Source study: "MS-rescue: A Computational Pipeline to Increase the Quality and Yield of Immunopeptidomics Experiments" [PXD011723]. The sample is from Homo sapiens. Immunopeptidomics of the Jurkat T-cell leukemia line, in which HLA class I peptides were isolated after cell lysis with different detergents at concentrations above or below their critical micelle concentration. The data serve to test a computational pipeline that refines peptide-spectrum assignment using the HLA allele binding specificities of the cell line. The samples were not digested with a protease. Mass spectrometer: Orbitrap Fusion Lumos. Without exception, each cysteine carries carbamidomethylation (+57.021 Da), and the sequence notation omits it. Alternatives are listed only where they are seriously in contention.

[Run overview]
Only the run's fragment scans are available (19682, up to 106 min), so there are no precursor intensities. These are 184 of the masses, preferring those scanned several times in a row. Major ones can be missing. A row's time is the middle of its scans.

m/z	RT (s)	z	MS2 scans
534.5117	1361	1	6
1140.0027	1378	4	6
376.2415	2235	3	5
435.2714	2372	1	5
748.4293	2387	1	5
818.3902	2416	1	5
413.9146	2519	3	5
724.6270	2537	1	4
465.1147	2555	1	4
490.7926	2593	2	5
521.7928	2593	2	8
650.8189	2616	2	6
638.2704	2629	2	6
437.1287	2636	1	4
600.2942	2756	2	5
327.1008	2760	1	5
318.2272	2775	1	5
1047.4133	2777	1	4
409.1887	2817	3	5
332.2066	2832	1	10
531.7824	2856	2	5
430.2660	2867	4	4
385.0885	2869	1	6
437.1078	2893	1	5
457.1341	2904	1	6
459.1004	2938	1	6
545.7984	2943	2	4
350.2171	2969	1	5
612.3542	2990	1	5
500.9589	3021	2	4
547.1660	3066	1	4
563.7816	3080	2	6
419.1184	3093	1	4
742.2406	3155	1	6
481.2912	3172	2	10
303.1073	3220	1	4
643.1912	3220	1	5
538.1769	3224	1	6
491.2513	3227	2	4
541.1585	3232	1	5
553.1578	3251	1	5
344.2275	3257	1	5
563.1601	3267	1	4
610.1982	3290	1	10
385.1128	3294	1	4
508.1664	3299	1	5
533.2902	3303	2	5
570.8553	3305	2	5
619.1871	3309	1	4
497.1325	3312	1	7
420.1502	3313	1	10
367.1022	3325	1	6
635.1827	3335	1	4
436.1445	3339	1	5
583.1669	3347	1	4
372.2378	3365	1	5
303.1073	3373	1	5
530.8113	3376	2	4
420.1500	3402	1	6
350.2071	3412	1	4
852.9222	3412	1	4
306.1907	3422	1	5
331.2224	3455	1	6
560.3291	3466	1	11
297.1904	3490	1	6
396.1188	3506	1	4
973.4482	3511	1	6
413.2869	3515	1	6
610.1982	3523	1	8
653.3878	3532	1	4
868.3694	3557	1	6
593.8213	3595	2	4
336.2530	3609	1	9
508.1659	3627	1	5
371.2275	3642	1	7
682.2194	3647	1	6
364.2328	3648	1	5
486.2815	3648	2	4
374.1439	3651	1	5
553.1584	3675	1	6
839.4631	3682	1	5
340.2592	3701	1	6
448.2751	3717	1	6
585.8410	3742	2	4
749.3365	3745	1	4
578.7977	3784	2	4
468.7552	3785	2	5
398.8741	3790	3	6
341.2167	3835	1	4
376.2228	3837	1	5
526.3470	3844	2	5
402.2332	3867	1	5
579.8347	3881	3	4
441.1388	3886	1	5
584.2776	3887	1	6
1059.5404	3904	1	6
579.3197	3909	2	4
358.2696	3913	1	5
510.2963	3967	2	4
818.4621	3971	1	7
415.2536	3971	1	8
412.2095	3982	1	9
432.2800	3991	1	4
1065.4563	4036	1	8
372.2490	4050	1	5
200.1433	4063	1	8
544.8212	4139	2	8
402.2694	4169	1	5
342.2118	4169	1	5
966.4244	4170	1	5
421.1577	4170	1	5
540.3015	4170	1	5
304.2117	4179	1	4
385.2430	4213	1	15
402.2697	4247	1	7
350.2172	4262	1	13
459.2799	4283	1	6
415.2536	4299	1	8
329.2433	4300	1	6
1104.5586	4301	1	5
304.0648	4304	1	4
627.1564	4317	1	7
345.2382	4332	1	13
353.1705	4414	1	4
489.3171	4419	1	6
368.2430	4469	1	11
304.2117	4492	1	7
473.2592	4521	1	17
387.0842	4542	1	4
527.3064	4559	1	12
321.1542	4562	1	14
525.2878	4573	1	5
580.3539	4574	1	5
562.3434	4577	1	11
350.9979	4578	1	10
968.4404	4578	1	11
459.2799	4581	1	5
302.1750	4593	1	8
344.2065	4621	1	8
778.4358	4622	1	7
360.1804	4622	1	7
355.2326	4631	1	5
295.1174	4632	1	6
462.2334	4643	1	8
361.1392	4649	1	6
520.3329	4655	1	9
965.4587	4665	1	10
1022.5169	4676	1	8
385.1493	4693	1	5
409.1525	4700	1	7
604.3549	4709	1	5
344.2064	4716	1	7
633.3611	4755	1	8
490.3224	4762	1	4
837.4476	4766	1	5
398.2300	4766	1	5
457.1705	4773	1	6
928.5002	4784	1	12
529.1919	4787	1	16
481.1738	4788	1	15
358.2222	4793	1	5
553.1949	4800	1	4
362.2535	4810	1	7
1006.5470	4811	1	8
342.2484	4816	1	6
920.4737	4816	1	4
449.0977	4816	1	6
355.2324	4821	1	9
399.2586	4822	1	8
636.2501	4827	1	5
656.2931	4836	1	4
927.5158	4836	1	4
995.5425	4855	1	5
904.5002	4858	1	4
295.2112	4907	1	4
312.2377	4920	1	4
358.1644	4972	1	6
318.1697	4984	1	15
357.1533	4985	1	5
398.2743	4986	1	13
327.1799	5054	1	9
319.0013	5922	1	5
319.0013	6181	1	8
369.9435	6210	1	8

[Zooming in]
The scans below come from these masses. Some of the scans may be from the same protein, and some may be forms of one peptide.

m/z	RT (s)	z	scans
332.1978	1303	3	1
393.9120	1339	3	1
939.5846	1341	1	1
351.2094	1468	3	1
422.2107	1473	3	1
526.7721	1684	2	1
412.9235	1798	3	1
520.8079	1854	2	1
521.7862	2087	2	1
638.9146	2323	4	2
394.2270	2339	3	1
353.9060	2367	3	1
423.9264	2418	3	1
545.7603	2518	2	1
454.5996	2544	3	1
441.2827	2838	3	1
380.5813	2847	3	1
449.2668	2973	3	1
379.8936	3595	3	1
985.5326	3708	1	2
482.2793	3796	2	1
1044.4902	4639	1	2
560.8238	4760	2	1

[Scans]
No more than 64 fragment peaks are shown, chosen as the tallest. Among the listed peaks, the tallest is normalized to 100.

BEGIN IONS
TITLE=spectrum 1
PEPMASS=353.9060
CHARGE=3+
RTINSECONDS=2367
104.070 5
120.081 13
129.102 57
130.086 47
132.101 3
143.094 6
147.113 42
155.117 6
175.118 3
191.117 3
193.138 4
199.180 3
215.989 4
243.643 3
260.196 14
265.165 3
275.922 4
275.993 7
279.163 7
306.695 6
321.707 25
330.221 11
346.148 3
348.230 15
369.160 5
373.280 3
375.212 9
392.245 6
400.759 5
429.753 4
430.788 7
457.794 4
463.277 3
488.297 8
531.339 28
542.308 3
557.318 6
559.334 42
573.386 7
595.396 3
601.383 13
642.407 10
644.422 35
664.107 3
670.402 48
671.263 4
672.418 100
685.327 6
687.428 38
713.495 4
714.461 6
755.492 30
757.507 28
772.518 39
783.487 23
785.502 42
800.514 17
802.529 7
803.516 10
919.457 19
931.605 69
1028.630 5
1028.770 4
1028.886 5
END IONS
Assignments:
| m/z | ion |
|---|---|
| 120.081 | imm(F) |
| 129.102 | y1-18 |
| 130.086 | y1-17 |
| 147.113 | y1 |
| 243.643 | b4-17(2+) |
| 260.196 | y2 |
| 279.163 | b5-17(2+) |
| 348.230 | precursor-17(3+) |
| 373.280 | y3 |
| 375.212 | internal-AFR |
| 392.245 | b7-17(2+) |
| 400.759 | b7(2+) |
| 430.788 | y7(2+) |
| 457.794 | y8-17(2+) |
| 488.297 | internal-FRAL |
| 557.318 | b5-17 |
| 670.402 | b6-17 |
| 687.428 | b6 |
| 713.495 | y6 |
| 772.518 | a7 |
| 783.487 | b7-17 |
| 800.514 | b7 |
| 931.605 | y8 |
First choice: KAFRALLLK - very high
From: Zinc finger protein 770 (ZNF770, Q6IQ21)

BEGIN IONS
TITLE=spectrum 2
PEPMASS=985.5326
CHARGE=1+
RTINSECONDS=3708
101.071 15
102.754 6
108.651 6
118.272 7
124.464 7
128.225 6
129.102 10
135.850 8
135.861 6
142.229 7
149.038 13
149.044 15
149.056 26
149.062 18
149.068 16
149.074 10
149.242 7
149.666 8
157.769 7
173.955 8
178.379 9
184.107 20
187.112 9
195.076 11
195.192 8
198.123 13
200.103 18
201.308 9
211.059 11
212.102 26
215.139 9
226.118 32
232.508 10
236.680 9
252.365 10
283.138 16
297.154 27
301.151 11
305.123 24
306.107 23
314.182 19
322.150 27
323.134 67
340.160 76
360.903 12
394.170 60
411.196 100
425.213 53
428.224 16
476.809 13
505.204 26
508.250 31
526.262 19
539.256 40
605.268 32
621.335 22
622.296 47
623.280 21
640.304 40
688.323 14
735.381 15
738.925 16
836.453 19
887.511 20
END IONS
Assignments:
| m/z | ion |
|---|---|
| 101.071 | imm(Q) |
| 184.107 | a2 |
| 212.102 | b2 |
| 215.139 | y2-18 |
| 283.138 | internal-AQT-18 |
| 297.154 | internal-PQA |
| 301.151 | internal-AQT |
| 340.160 | b3 |
| 394.170 | b4-17 |
| 411.196 | b4 |
| 425.213 | internal-PQAQ |
| 526.262 | internal-PQAQT |
| 539.256 | b5 |
| 622.296 | b6-18 |
| 623.280 | b6-17 |
| 640.304 | b6 |
| 735.381 | b7-18 |
First choice: NPQAQTITL - very high
From: Transcription factor Sp1 (SP1, P08047)

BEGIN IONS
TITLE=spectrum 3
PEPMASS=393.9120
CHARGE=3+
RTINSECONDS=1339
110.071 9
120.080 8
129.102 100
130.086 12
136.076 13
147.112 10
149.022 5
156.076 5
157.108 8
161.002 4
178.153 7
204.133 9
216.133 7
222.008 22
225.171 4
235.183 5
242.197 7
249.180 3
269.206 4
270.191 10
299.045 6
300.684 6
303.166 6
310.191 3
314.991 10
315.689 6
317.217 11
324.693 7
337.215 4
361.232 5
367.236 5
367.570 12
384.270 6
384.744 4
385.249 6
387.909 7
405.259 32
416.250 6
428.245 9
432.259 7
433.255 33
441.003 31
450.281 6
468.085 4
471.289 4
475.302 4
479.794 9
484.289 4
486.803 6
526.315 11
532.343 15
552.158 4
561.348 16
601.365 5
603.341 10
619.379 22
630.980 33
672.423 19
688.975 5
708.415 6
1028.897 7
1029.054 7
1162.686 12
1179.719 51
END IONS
Assignments:
| m/z | ion |
|---|---|
| 129.102 | y1-18 |
| 130.086 | y1-17 |
| 136.076 | imm(Y) |
| 147.112 | y1 |
| 204.133 | y2 |
| 242.197 | a2 |
| 270.191 | b2 |
| 303.166 | internal-KSS |
| 310.191 | y6(2+) |
| 315.689 | b5-18(2+) |
| 317.217 | y3 |
| 324.693 | b5(2+) |
| 387.909 | precursor-18(3+) |
| 405.259 | a3 |
| 416.250 | internal-SSKI |
| 432.259 | b7(2+) |
| 433.255 | b3 |
| 479.794 | b8-18(2+) |
| 532.343 | y5 |
| 561.348 | b4 |
| 601.365 | y6-18 |
| 619.379 | y6 |
| 1179.719 | precursor |
First choice: RLYKSSKIGK - very high
From: DNA-directed primase/polymerase protein (PRIMPOL, Q96LW4)

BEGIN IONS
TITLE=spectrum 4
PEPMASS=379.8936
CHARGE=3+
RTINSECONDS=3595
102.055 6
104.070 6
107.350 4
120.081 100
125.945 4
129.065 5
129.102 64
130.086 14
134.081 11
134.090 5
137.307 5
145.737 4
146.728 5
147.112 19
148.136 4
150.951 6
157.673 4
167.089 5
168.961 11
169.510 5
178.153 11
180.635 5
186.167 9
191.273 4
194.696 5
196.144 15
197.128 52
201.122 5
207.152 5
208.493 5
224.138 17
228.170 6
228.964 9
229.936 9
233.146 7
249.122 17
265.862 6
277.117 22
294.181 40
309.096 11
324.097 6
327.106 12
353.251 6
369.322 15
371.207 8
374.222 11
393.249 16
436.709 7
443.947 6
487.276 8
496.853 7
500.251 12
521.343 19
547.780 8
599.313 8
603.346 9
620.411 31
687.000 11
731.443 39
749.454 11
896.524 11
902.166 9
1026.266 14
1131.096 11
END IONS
Assignments:
| m/z | ion |
|---|---|
| 102.055 | imm(E) |
| 120.081 | imm(F) |
| 129.102 | y1-18 |
| 130.086 | y1-17 |
| 147.112 | y1 |
| 197.128 | y3(2+) |
| 224.138 | b2-18 |
| 228.170 | internal-VK |
| 249.122 | internal-FE-28 |
| 277.117 | internal-FE |
| 294.181 | y2 |
| 371.207 | b3-18 |
| 374.222 | precursor-17(3+) |
| 393.249 | y3 |
| 487.276 | b8-18(2+) |
| 500.251 | b4-18 |
| 521.343 | y4 |
| 599.313 | b5-18 |
| 620.411 | y5 |
| 731.443 | y6-18 |
| 749.454 | y6 |
| 896.524 | y7 |
First choice: QLFEVKVFK - very high
From: Ribonuclease H2 subunit B (RNASEH2B, Q5TBB1)

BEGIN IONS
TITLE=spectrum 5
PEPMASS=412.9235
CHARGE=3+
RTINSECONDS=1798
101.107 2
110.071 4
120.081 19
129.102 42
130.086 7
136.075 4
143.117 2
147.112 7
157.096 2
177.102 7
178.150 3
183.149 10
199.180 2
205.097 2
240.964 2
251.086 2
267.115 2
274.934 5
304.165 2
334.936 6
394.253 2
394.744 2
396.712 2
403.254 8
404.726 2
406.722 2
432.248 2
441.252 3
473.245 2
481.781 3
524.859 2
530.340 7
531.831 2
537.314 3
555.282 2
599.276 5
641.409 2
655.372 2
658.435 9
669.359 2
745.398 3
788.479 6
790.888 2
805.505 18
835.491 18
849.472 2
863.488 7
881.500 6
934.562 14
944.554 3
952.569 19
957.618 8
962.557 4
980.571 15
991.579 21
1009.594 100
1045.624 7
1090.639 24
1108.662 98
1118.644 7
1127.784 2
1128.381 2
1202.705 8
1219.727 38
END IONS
Assignments:
| m/z | ion |
|---|---|
| 101.107 | a1 |
| 120.081 | imm(F) |
| 129.102 | y1-18 |
| 130.086 | y1-17 |
| 147.112 | y1 |
| 157.096 | internal-VG |
| 177.102 | internal-GF-28 |
| 205.097 | internal-GF |
| 304.165 | internal-VGF |
| 394.744 | y6-17(2+) |
| 403.254 | y6(2+) |
| 530.340 | y4 |
| 537.314 | b9-17(2+) |
| 641.409 | y5-17 |
| 658.435 | y5 |
| 788.479 | y6-17 |
| 805.505 | y6 |
| 952.569 | y7 |
| 1009.594 | y8 |
| 1090.639 | b9 |
| 1108.662 | y9 |
First choice: KVGFFKRNLK - very high
From: Integrin alpha-L (ITGAL, P20701)

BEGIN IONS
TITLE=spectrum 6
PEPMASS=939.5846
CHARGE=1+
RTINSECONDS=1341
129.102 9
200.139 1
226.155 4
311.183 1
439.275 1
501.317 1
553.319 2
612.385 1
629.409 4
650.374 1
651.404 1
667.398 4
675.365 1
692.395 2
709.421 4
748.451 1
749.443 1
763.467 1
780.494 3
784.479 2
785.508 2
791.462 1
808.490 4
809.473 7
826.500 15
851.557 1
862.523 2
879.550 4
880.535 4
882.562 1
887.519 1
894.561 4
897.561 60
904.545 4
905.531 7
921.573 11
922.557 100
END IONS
Assignments:
| m/z | ion |
|---|---|
| 311.183 | b3 |
| 439.275 | b4 |
| 501.317 | y5 |
| 553.319 | b6 |
| 612.385 | y6-17 |
| 629.409 | y6 |
| 692.395 | b7-17 |
| 709.421 | b7 |
| 780.494 | a8 |
| 785.508 | y7 |
| 791.462 | b8-17 |
| 808.490 | b8 |
| 882.562 | y8 |
| 921.573 | precursor-18 |
| 922.557 | precursor-17 |
First choice: GPRKGGRVI - very high
From: Leydig cell tumor 10 kDa protein homolog (C19orf53, Q9UNZ5)

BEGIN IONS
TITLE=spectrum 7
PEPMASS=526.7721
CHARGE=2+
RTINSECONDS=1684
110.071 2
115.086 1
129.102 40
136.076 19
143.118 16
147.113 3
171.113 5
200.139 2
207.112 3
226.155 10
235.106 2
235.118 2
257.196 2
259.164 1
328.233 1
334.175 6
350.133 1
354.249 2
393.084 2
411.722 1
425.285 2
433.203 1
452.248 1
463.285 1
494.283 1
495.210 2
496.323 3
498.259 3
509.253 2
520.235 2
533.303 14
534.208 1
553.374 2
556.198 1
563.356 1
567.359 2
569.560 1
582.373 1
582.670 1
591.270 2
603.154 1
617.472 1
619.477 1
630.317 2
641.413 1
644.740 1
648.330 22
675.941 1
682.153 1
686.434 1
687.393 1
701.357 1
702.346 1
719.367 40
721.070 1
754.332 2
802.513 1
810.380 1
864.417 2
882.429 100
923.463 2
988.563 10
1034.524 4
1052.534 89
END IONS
Assignments:
| m/z | ion |
|---|---|
| 129.102 | y1-18 |
| 136.076 | imm(Y) |
| 143.118 | a2 |
| 147.113 | y1 |
| 171.113 | b2 |
| 207.112 | internal-YA-28 |
| 235.106 | internal-YA |
| 334.175 | b3 |
| 350.133 | internal-YAD |
| 433.203 | y7-17(2+) |
| 498.259 | y8(2+) |
| 520.235 | b5 |
| 533.303 | y4 |
| 630.317 | y5-18 |
| 648.330 | y5 |
| 701.357 | y6-18 |
| 702.346 | y6-17 |
| 719.367 | y6 |
| 864.417 | y7-18 |
| 882.429 | y7 |
| 1052.534 | precursor |
First choice: GLYADTREK - very high
From: Nuclear cap-binding protein subunit 3 (NCBP3, Q53F19)

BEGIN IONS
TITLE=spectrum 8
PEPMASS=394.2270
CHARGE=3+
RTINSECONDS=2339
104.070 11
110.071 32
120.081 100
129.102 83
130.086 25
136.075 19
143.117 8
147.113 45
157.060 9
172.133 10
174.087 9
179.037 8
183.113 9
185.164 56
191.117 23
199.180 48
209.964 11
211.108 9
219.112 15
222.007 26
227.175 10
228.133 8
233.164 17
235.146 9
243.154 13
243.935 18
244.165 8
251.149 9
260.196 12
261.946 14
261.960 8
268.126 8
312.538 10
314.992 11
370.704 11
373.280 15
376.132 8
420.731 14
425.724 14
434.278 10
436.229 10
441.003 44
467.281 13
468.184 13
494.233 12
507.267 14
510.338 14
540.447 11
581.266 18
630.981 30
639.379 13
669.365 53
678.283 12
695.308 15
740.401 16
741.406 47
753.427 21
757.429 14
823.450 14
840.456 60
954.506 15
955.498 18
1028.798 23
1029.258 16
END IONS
Assignments:
| m/z | ion |
|---|---|
| 110.071 | imm(H) |
| 129.102 | y1-18 |
| 130.086 | y1-17 |
| 147.113 | y1 |
| 199.180 | a2 |
| 227.175 | b2 |
| 260.196 | y2 |
| 373.280 | y3 |
| 420.731 | y7(2+) |
| 468.184 | internal-SNEH |
| 494.233 | internal-NEHL |
| 510.338 | y4 |
| 639.379 | y5 |
| 753.427 | y6 |
| 840.456 | y7 |
| 954.506 | y8 |
First choice: ILNSNEHLLK - very high
From: Centrosomal protein of 85 kDa (CEP85, Q6P2H3)

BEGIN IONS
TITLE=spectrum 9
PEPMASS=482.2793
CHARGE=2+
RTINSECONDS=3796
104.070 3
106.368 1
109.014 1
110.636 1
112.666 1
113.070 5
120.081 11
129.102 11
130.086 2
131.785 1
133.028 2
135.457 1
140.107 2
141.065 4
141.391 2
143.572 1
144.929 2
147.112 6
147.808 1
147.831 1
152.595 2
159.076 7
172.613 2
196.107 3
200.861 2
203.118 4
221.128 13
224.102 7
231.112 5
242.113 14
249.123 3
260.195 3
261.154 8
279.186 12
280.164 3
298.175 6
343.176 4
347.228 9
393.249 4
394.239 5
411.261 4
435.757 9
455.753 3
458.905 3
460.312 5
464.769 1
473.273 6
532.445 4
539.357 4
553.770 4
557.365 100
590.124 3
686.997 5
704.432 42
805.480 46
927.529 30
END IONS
Assignments:
| m/z | ion |
|---|---|
| 120.081 | imm(F) |
| 129.102 | y1-18 |
| 130.086 | y1-17 |
| 141.065 | b2-18 |
| 147.112 | y1 |
| 159.076 | b2 |
| 221.128 | internal-TF-28 |
| 231.112 | internal-TF-18 |
| 242.113 | b3-18 |
| 249.123 | internal-TF |
| 260.195 | y2 |
| 279.186 | y5(2+) |
| 280.164 | internal-PLS-18 |
| 298.175 | internal-PLS |
| 347.228 | y3 |
| 394.239 | y7-18(2+) |
| 411.261 | internal-PLSL |
| 460.312 | y4 |
| 473.273 | precursor-18(2+) |
| 539.357 | y5-18 |
| 557.365 | y5 |
| 704.432 | y6 |
| 805.480 | y7 |
First choice: GTTFPLSLK - very high
From: PAS domain-containing serine/threonine-protein kinase (PASK, Q96RG2)

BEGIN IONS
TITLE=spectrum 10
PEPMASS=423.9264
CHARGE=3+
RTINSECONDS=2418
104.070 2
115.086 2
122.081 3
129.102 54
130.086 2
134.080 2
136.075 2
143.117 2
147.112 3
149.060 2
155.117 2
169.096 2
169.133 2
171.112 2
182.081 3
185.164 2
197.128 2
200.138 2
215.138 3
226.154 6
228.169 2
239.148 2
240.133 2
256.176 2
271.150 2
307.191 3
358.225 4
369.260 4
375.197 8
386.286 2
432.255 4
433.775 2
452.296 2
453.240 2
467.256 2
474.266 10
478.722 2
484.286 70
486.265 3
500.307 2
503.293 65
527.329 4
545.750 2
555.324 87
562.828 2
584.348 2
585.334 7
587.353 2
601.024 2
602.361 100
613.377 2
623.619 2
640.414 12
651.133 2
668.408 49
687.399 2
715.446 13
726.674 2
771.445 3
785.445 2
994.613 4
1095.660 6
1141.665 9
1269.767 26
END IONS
Assignments:
| m/z | ion |
|---|---|
| 129.102 | y1-18 |
| 130.086 | y1-17 |
| 143.117 | internal-VA-28 |
| 147.112 | y1 |
| 171.112 | internal-VA |
| 239.148 | b2-17 |
| 256.176 | b2 |
| 358.225 | y6(2+) |
| 369.260 | b3 |
| 432.255 | y3 |
| 467.256 | b4-17 |
| 484.286 | b4 |
| 486.265 | y4-17 |
| 503.293 | y4 |
| 527.329 | a5 |
| 555.324 | b5 |
| 584.348 | y5-18 |
| 585.334 | y5-17 |
| 602.361 | y5 |
| 640.414 | a6 |
| 668.408 | b6 |
| 715.446 | y6 |
| 994.613 | b9 |
| 1269.767 | precursor |
First choice: RVLDALVAREK - very high
From: Trafficking protein particle complex subunit 5 (TRAPPC5, Q8IUR0)

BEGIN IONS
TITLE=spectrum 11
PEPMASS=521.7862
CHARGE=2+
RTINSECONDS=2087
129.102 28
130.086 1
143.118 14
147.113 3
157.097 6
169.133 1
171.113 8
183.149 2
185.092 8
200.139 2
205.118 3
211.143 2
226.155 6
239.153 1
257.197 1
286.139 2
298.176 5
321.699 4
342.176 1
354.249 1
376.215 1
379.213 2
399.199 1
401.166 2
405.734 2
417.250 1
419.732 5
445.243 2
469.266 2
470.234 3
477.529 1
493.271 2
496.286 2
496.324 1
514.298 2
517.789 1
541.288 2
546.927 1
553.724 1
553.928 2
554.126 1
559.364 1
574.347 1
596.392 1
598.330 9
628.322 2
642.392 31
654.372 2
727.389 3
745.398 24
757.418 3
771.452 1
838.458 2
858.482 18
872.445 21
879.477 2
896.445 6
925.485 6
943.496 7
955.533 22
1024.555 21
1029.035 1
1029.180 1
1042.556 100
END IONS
Assignments:
| m/z | ion |
|---|---|
| 157.097 | a2 |
| 185.092 | b2 |
| 205.118 | y2 |
| 298.176 | b3 |
| 342.176 | y3 |
| 399.199 | y4 |
| 417.250 | a4 |
| 419.732 | b8(2+) |
| 445.243 | b4 |
| 469.266 | y9-18(2+) |
| 470.234 | y5 |
| 598.330 | y6 |
| 727.389 | y7-18 |
| 745.398 | y7 |
| 838.458 | b8 |
| 858.482 | y8 |
| 925.485 | b9 |
| 955.533 | y9 |
First choice: SPIFKAGHSV - very high
From: Integrin alpha-L (ITGAL, P20701)

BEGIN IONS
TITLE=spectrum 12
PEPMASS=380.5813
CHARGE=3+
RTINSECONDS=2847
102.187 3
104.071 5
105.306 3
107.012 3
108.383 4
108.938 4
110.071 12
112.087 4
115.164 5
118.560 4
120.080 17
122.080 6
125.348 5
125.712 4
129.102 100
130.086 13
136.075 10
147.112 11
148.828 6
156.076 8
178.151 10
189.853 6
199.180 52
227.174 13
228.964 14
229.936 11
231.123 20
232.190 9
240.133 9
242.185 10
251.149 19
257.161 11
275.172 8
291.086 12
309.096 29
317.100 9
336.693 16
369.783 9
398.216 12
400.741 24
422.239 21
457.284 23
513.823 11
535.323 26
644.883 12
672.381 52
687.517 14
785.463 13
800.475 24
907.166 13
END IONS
Assignments:
| m/z | ion |
|---|---|
| 110.071 | imm(H) |
| 120.080 | imm(F) |
| 129.102 | y1-18 |
| 130.086 | y1-17 |
| 147.112 | y1 |
| 199.180 | a2 |
| 227.174 | b2 |
| 242.185 | internal-LK |
| 251.149 | internal-HL |
| 257.161 | y2-18 |
| 275.172 | y2 |
| 336.693 | y5(2+) |
| 398.216 | internal-HLF |
| 400.741 | y6(2+) |
| 422.239 | y3 |
| 457.284 | y7(2+) |
| 513.823 | y8(2+) |
| 535.323 | y4 |
| 672.381 | y5 |
| 800.475 | y6 |
First choice: LLLKHLFQK - very high
From: Serine/threonine-protein phosphatase 6 regulatory subunit 3 (PPP6R3, Q5H9R7)

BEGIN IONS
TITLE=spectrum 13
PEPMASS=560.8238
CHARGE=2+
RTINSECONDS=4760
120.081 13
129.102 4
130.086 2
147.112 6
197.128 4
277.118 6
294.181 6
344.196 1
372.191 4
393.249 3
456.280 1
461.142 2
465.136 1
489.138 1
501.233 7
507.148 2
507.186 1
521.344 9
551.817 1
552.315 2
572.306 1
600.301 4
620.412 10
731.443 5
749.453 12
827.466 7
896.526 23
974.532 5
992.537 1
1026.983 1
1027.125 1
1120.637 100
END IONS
Against scan 4, the neutral mass is about 17.03 Da lighter. Shared peaks include scan 4's y1, y2, y3, y4, y5, y6 and y7.
Assignments:
| m/z | ion |
|---|---|
| 120.081 | imm(F) |
| 129.102 | y1-18 |
| 130.086 | y1-17 |
| 147.112 | y1 |
| 197.128 | a2 |
| 277.118 | internal-FE |
| 294.181 | y2 |
| 344.196 | a3 |
| 372.191 | b3 |
| 393.249 | y3 |
| 456.280 | internal-EVKV |
| 501.233 | b4 |
| 521.344 | y4 |
| 551.817 | precursor-18(2+) |
| 552.315 | precursor-17(2+) |
| 572.306 | a5 |
| 600.301 | b5 |
| 620.412 | y5 |
| 731.443 | y6-18 |
| 749.453 | y6 |
| 827.466 | b7 |
| 896.526 | y7 |
| 974.532 | b8 |
| 1120.637 | precursor |
First choice: (-17.03)-QLFEVKVFK - very high
From: Ribonuclease H2 subunit B (RNASEH2B, Q5TBB1)

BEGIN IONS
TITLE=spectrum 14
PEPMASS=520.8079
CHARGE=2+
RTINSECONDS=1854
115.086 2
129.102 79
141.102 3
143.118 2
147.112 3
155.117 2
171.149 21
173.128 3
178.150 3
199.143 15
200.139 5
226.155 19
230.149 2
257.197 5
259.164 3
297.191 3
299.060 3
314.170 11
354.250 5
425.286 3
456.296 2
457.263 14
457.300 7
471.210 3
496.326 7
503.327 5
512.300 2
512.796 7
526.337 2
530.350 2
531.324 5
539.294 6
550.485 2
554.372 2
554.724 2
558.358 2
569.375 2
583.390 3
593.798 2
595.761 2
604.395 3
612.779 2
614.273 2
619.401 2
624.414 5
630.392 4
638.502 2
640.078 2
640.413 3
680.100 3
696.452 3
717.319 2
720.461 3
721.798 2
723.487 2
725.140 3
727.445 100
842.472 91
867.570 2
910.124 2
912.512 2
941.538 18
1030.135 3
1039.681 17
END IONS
Assignments:
| m/z | ion |
|---|---|
| 129.102 | y1-18 |
| 147.112 | y1 |
| 171.149 | a2 |
| 199.143 | b2 |
| 314.170 | b3 |
| 531.324 | y4 |
| 630.392 | y5 |
| 727.445 | y6 |
| 842.472 | y7 |
| 941.538 | y8 |
First choice: VVDPVVREK - very high
From: Histone deacetylase 9 (HDAC9, Q9UKV0)

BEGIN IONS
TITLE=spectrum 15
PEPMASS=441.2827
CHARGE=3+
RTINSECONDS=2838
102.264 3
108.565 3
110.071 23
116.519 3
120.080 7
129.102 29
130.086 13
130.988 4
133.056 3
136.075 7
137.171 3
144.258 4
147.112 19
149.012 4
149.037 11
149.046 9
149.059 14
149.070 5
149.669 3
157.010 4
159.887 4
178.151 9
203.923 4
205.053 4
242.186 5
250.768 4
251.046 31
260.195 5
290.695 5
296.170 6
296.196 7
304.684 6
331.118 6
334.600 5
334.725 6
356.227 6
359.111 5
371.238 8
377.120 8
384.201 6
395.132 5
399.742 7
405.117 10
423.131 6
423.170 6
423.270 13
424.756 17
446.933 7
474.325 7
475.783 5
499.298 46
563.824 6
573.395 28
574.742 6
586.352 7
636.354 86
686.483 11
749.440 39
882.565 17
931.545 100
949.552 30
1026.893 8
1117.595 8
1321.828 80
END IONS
Assignments:
| m/z | ion |
|---|---|
| 110.071 | imm(H) |
| 129.102 | y1-18 |
| 130.086 | y1-17 |
| 147.112 | y1 |
| 242.186 | y2-18 |
| 260.195 | y2 |
| 371.238 | b3 |
| 424.756 | b7(2+) |
| 474.325 | y4 |
| 499.298 | b4 |
| 573.395 | y5 |
| 636.354 | b5 |
| 686.483 | y6 |
| 749.440 | b6 |
| 931.545 | b8-18 |
| 949.552 | b8 |
| 1321.828 | precursor |
First choice: RTLQHIVTLLK - very high
From: Conserved oligomeric Golgi complex subunit 7 (COG7, P83436)

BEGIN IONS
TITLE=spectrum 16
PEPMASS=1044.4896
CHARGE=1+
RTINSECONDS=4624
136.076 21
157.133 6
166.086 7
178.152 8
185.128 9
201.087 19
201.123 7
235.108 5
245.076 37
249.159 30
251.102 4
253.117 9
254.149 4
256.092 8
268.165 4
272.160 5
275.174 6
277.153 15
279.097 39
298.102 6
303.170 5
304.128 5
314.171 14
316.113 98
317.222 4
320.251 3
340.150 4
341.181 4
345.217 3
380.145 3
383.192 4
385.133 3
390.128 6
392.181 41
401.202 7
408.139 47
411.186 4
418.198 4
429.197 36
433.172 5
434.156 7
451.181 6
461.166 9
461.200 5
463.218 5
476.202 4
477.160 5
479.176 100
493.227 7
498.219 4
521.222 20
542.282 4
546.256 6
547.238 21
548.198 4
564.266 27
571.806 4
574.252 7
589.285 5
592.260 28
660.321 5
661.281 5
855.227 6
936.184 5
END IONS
Assignments:
| m/z | ion |
|---|---|
| 136.076 | imm(Y) |
| 166.086 | y1 |
| 235.108 | y2-18 |
| 249.159 | a2 |
| 253.117 | y2 |
| 254.149 | internal-AIS-18 |
| 272.160 | internal-AIS |
| 277.153 | b2 |
| 298.102 | internal-DEA-18 |
| 314.171 | internal-EAI |
| 316.113 | internal-DEA |
| 340.150 | y3 |
| 390.128 | internal-YDE-18 |
| 392.181 | b3 |
| 401.202 | internal-EAIS |
| 408.139 | internal-YDE |
| 429.197 | internal-DEAI |
| 479.176 | internal-YDEA |
| 493.227 | a4 |
| 521.222 | b4 |
| 564.266 | a5 |
| 574.252 | b5-18 |
| 592.260 | b5 |
First choice: IYDEAISSF - very high
From: Tubulin epsilon chain (TUBE1, Q9UJT0)

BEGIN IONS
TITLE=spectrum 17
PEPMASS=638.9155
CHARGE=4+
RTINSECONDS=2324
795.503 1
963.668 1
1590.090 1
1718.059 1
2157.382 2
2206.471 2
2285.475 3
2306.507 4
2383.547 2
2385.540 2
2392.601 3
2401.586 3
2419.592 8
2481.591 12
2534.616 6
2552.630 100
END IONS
Assignments:
| m/z | ion |
|---|---|
| 963.668 | b9 |
| 1590.090 | b15 |
| 1718.059 | y15 |
| 2157.382 | y19 |
| 2285.475 | y20 |
| 2306.507 | b21 |
| 2401.586 | b22-18 |
| 2419.592 | b22 |
| 2481.591 | y22 |
| 2552.630 | precursor |
First choice: APVKKLVVKGGKKKKQVLKFTLD - high
From: Large ribosomal subunit protein eL22 (RPL22, P35268)

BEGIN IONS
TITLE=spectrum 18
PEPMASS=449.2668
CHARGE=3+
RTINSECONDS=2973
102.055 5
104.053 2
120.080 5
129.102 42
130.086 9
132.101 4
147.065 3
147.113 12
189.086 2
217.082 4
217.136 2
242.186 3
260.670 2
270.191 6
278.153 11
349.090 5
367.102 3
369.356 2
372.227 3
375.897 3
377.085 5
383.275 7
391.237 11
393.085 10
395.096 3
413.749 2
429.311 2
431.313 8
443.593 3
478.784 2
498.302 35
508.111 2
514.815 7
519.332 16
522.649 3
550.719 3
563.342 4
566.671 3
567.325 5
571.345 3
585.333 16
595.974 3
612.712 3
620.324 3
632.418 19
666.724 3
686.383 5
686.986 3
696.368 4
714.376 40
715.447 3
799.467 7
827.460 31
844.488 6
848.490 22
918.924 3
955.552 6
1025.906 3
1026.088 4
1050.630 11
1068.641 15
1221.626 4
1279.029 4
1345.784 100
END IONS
Assignments:
| m/z | ion |
|---|---|
| 102.055 | imm(E) |
| 104.053 | imm(M) |
| 129.102 | y1-18 |
| 130.086 | y1-17 |
| 147.113 | y1 |
| 189.086 | internal-SE-28 |
| 217.082 | internal-SE |
| 242.186 | internal-IK |
| 270.191 | b2 |
| 278.153 | y2 |
| 372.227 | y6-18(2+) |
| 383.275 | b3 |
| 391.237 | y3 |
| 443.593 | precursor-17(3+) |
| 498.302 | b4 |
| 519.332 | y4 |
| 567.325 | b5-18 |
| 585.333 | b5 |
| 632.418 | y5 |
| 686.383 | a6 |
| 696.368 | b6-18 |
| 714.376 | b6 |
| 799.467 | a7 |
| 827.460 | b7 |
| 848.490 | y7 |
| 955.552 | b8 |
| 1050.630 | b9-18 |
| 1068.641 | b9 |
| 1345.784 | precursor |
First choice: RLLDSEIKIMK - very high
From: 26S proteasome regulatory subunit 6A (PSMC3, P17980)

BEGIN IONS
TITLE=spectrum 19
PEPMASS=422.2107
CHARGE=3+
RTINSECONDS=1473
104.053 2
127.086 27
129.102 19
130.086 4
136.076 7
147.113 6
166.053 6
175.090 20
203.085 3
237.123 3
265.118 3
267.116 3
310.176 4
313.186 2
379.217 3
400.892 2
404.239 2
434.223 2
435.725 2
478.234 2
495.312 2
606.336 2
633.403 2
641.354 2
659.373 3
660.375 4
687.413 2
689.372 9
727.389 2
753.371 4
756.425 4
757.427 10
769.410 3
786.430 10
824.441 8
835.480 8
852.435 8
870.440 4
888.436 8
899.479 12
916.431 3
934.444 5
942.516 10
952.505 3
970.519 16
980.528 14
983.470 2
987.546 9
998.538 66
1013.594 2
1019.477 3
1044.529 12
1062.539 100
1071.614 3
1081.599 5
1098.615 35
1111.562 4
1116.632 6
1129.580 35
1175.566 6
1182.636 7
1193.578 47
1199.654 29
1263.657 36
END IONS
Assignments:
| m/z | ion |
|---|---|
| 104.053 | imm(M) |
| 129.102 | y1-18 |
| 130.086 | y1-17 |
| 136.076 | imm(Y) |
| 147.113 | y1 |
| 175.090 | a2 |
| 203.085 | b2 |
| 310.176 | y2 |
| 835.480 | y7-64 |
| 899.479 | y7 |
| 998.538 | y8-64 |
| 1044.529 | y8-18 |
| 1062.539 | y8 |
| 1129.580 | y9-64 |
| 1175.566 | y9-18 |
| 1193.578 | y9 |
First choice: AMYSRKAM(+15.99)YK - very high
From: Large ribosomal subunit protein eL6 (RPL6, Q02878)

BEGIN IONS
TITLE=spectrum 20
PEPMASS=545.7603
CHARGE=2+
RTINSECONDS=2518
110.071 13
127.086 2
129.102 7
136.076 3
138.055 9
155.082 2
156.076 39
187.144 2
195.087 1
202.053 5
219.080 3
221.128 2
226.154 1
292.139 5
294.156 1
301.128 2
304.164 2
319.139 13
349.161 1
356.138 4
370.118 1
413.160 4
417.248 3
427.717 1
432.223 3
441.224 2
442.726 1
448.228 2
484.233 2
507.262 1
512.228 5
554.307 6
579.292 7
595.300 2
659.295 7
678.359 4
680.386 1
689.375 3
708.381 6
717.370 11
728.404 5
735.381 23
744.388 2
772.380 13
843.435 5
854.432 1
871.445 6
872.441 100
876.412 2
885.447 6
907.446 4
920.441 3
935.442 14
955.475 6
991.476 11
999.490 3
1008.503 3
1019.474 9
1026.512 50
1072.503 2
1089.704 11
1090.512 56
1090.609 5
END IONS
Assignments:
| m/z | ion |
|---|---|
| 110.071 | imm(H) |
| 136.076 | imm(Y) |
| 155.082 | b2-64 |
| 156.076 | y1 |
| 195.087 | internal-HG |
| 219.080 | b2 |
| 292.139 | b3-64 |
| 294.156 | internal-HGV |
| 301.128 | y2-18 |
| 304.164 | internal-GVF |
| 319.139 | y2 |
| 349.161 | b4-64 |
| 356.138 | b3 |
| 413.160 | b4 |
| 417.248 | internal-GVFL |
| 432.223 | y3 |
| 441.224 | internal-HGVF |
| 448.228 | b5-64 |
| 484.233 | a5 |
| 512.228 | b5 |
| 579.292 | y4 |
| 595.300 | b6-64 |
| 659.295 | b6 |
| 678.359 | y5 |
| 708.381 | b7-64 |
| 735.381 | y6 |
| 744.388 | a7 |
| 772.380 | b7 |
| 871.445 | b8-64 |
| 872.441 | y7 |
| 907.446 | a8 |
| 935.442 | b8 |
| 955.475 | y8-64 |
| 1019.474 | y8 |
| 1090.512 | precursor |
First choice: AM(+15.99)HGVFLYH - very high
From: Methionine synthase (MTR, Q99707)

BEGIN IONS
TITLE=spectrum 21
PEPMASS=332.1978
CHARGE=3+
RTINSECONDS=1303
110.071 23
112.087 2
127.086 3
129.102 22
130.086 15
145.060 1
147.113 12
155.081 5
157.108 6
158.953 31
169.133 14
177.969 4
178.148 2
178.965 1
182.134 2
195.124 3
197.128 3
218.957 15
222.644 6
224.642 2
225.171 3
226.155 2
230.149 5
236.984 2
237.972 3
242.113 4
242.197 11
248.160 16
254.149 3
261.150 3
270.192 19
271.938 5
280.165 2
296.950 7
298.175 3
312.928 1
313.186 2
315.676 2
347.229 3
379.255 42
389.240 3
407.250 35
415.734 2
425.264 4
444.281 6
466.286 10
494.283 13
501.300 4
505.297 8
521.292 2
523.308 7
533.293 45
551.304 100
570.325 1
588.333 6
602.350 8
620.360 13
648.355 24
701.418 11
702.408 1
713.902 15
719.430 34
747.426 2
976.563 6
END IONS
Assignments:
| m/z | ion |
|---|---|
| 110.071 | imm(H) |
| 112.087 | imm(R-17) |
| 129.102 | y1-18 |
| 130.086 | y1-17 |
| 147.113 | y1 |
| 222.644 | y4(2+) |
| 230.149 | y2-18 |
| 248.160 | y2 |
| 280.165 | internal-PVT-18 |
| 298.175 | internal-PVT |
| 315.676 | b6-18(2+) |
| 347.229 | y3 |
| 415.734 | b8-18(2+) |
| 444.281 | y4 |
| 523.308 | a5 |
| 533.293 | b5-18 |
| 551.304 | b5 |
| 620.360 | a6 |
| 648.355 | b6 |
| 719.430 | a7 |
| 747.426 | b7 |
First choice: SIHGRPVTK - high; else SIHRGPVTK - very low
These differ by one swap of neighbours.
From: Protein FAM13A (FAM13A, O94988)

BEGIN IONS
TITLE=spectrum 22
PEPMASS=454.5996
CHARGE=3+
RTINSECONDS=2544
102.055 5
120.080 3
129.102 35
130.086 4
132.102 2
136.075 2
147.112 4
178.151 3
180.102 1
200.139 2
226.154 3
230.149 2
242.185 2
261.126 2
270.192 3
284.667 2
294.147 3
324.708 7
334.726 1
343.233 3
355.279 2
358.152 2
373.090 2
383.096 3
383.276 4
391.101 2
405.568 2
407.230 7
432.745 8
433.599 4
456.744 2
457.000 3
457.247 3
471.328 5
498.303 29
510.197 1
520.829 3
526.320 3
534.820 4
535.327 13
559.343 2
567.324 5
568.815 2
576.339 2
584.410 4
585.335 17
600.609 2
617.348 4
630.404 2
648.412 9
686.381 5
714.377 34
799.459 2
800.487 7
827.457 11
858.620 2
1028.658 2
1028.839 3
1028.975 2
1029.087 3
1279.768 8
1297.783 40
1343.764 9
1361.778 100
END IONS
Relative to scan 18, this peptide measures about 16.00 Da heavier. Shared peaks include scan 18's b2, b3, b4, b5, b6, b7 and y1. Shifted by that mass: that scan's y2 to 294.147, y3 to 407.230, y4 to 535.327, y5 to 648.412.
Assignments:
| m/z | ion |
|---|---|
| 102.055 | imm(E) |
| 129.102 | y1-18 |
| 130.086 | y1-17 |
| 147.112 | y1 |
| 230.149 | y2-64 |
| 270.192 | b2 |
| 294.147 | y2 |
| 324.708 | y5(2+) |
| 343.233 | y3-64 |
| 355.279 | a3 |
| 383.276 | b3 |
| 407.230 | y3 |
| 432.745 | y7(2+) |
| 471.328 | y4-64 |
| 498.303 | b4 |
| 534.820 | b9(2+) |
| 535.327 | y4 |
| 567.324 | b5-18 |
| 584.410 | y5-64 |
| 585.335 | b5 |
| 648.412 | y5 |
| 686.381 | a6 |
| 714.377 | b6 |
| 799.459 | a7 |
| 800.487 | y7-64 |
| 827.457 | b7 |
| 1361.778 | precursor |
First choice: RLLDSEIKIM(+15.99)K - very high
From: 26S proteasome regulatory subunit 6A (PSMC3, P17980)

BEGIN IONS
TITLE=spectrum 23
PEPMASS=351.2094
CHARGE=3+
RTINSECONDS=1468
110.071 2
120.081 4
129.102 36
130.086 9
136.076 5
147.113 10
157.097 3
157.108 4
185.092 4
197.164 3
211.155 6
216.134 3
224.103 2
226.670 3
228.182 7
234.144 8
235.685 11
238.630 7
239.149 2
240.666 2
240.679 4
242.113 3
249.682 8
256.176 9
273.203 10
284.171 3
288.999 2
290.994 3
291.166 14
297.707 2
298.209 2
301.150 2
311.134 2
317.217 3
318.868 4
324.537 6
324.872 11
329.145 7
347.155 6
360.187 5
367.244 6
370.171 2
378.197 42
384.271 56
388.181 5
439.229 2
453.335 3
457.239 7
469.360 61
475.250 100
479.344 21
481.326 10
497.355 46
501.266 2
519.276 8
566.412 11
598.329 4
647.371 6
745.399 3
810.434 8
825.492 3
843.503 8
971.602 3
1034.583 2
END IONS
Assignments:
| m/z | ion |
|---|---|
| 129.102 | y1-18 |
| 130.086 | y1-17 |
| 136.076 | imm(Y) |
| 147.113 | y1 |
| 317.217 | y3 |
| 501.266 | y5-18 |
| 519.276 | y5 |
| 647.371 | y6 |
| 810.434 | y7 |
First choice: KIYKSDGIK - high
From: ADP/ATP translocase 2 (SLC25A5, P05141)

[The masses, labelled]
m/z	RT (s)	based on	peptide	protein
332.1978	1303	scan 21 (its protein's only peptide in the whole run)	SIHGRPVTK	FAM13A (rests on one peptide)
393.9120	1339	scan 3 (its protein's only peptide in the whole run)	RLYKSSKIGK	PRIMPOL (rests on one peptide)
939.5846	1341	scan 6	GPRKGGRVI	C19orf53
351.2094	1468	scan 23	KIYKSDGIK	SLC25A5
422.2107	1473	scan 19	AMYSRKAM(+15.99)YK	RPL6
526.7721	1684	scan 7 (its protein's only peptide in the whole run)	GLYADTREK	NCBP3 (rests on one peptide)
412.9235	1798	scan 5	KVGFFKRNLK	ITGAL
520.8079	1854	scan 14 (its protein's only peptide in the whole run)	VVDPVVREK	HDAC9 (rests on one peptide)
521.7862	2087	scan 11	SPIFKAGHSV	ITGAL
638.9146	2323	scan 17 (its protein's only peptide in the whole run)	APVKKLVVKGGKKKKQVLKFTLD	RPL22 (rests on one peptide)
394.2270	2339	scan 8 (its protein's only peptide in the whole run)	ILNSNEHLLK	CEP85 (rests on one peptide)
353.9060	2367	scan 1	KAFRALLLK	ZNF770
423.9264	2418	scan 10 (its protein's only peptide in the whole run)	RVLDALVAREK	TRAPPC5 (rests on one peptide)
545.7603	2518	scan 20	AM(+15.99)HGVFLYH	MTR
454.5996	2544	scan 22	RLLDSEIKIM(+15.99)K	PSMC3
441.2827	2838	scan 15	RTLQHIVTLLK	COG7
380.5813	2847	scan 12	LLLKHLFQK	PPP6R3
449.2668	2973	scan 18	RLLDSEIKIMK	PSMC3
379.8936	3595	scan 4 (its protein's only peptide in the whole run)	QLFEVKVFK	RNASEH2B (rests on one peptide)
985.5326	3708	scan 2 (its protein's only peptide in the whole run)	NPQAQTITL	SP1 (rests on one peptide)
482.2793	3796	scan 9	GTTFPLSLK	PASK
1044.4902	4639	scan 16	IYDEAISSF	TUBE1
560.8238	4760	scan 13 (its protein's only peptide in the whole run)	(-17.03)-QLFEVKVFK	RNASEH2B (rests on one peptide)

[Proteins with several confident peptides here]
- Scans 5 and 11: 2 peptides of Integrin alpha-L (ITGAL, P20701). These scans cover residues 865-874 and 1113-1122 of its 1170 residues.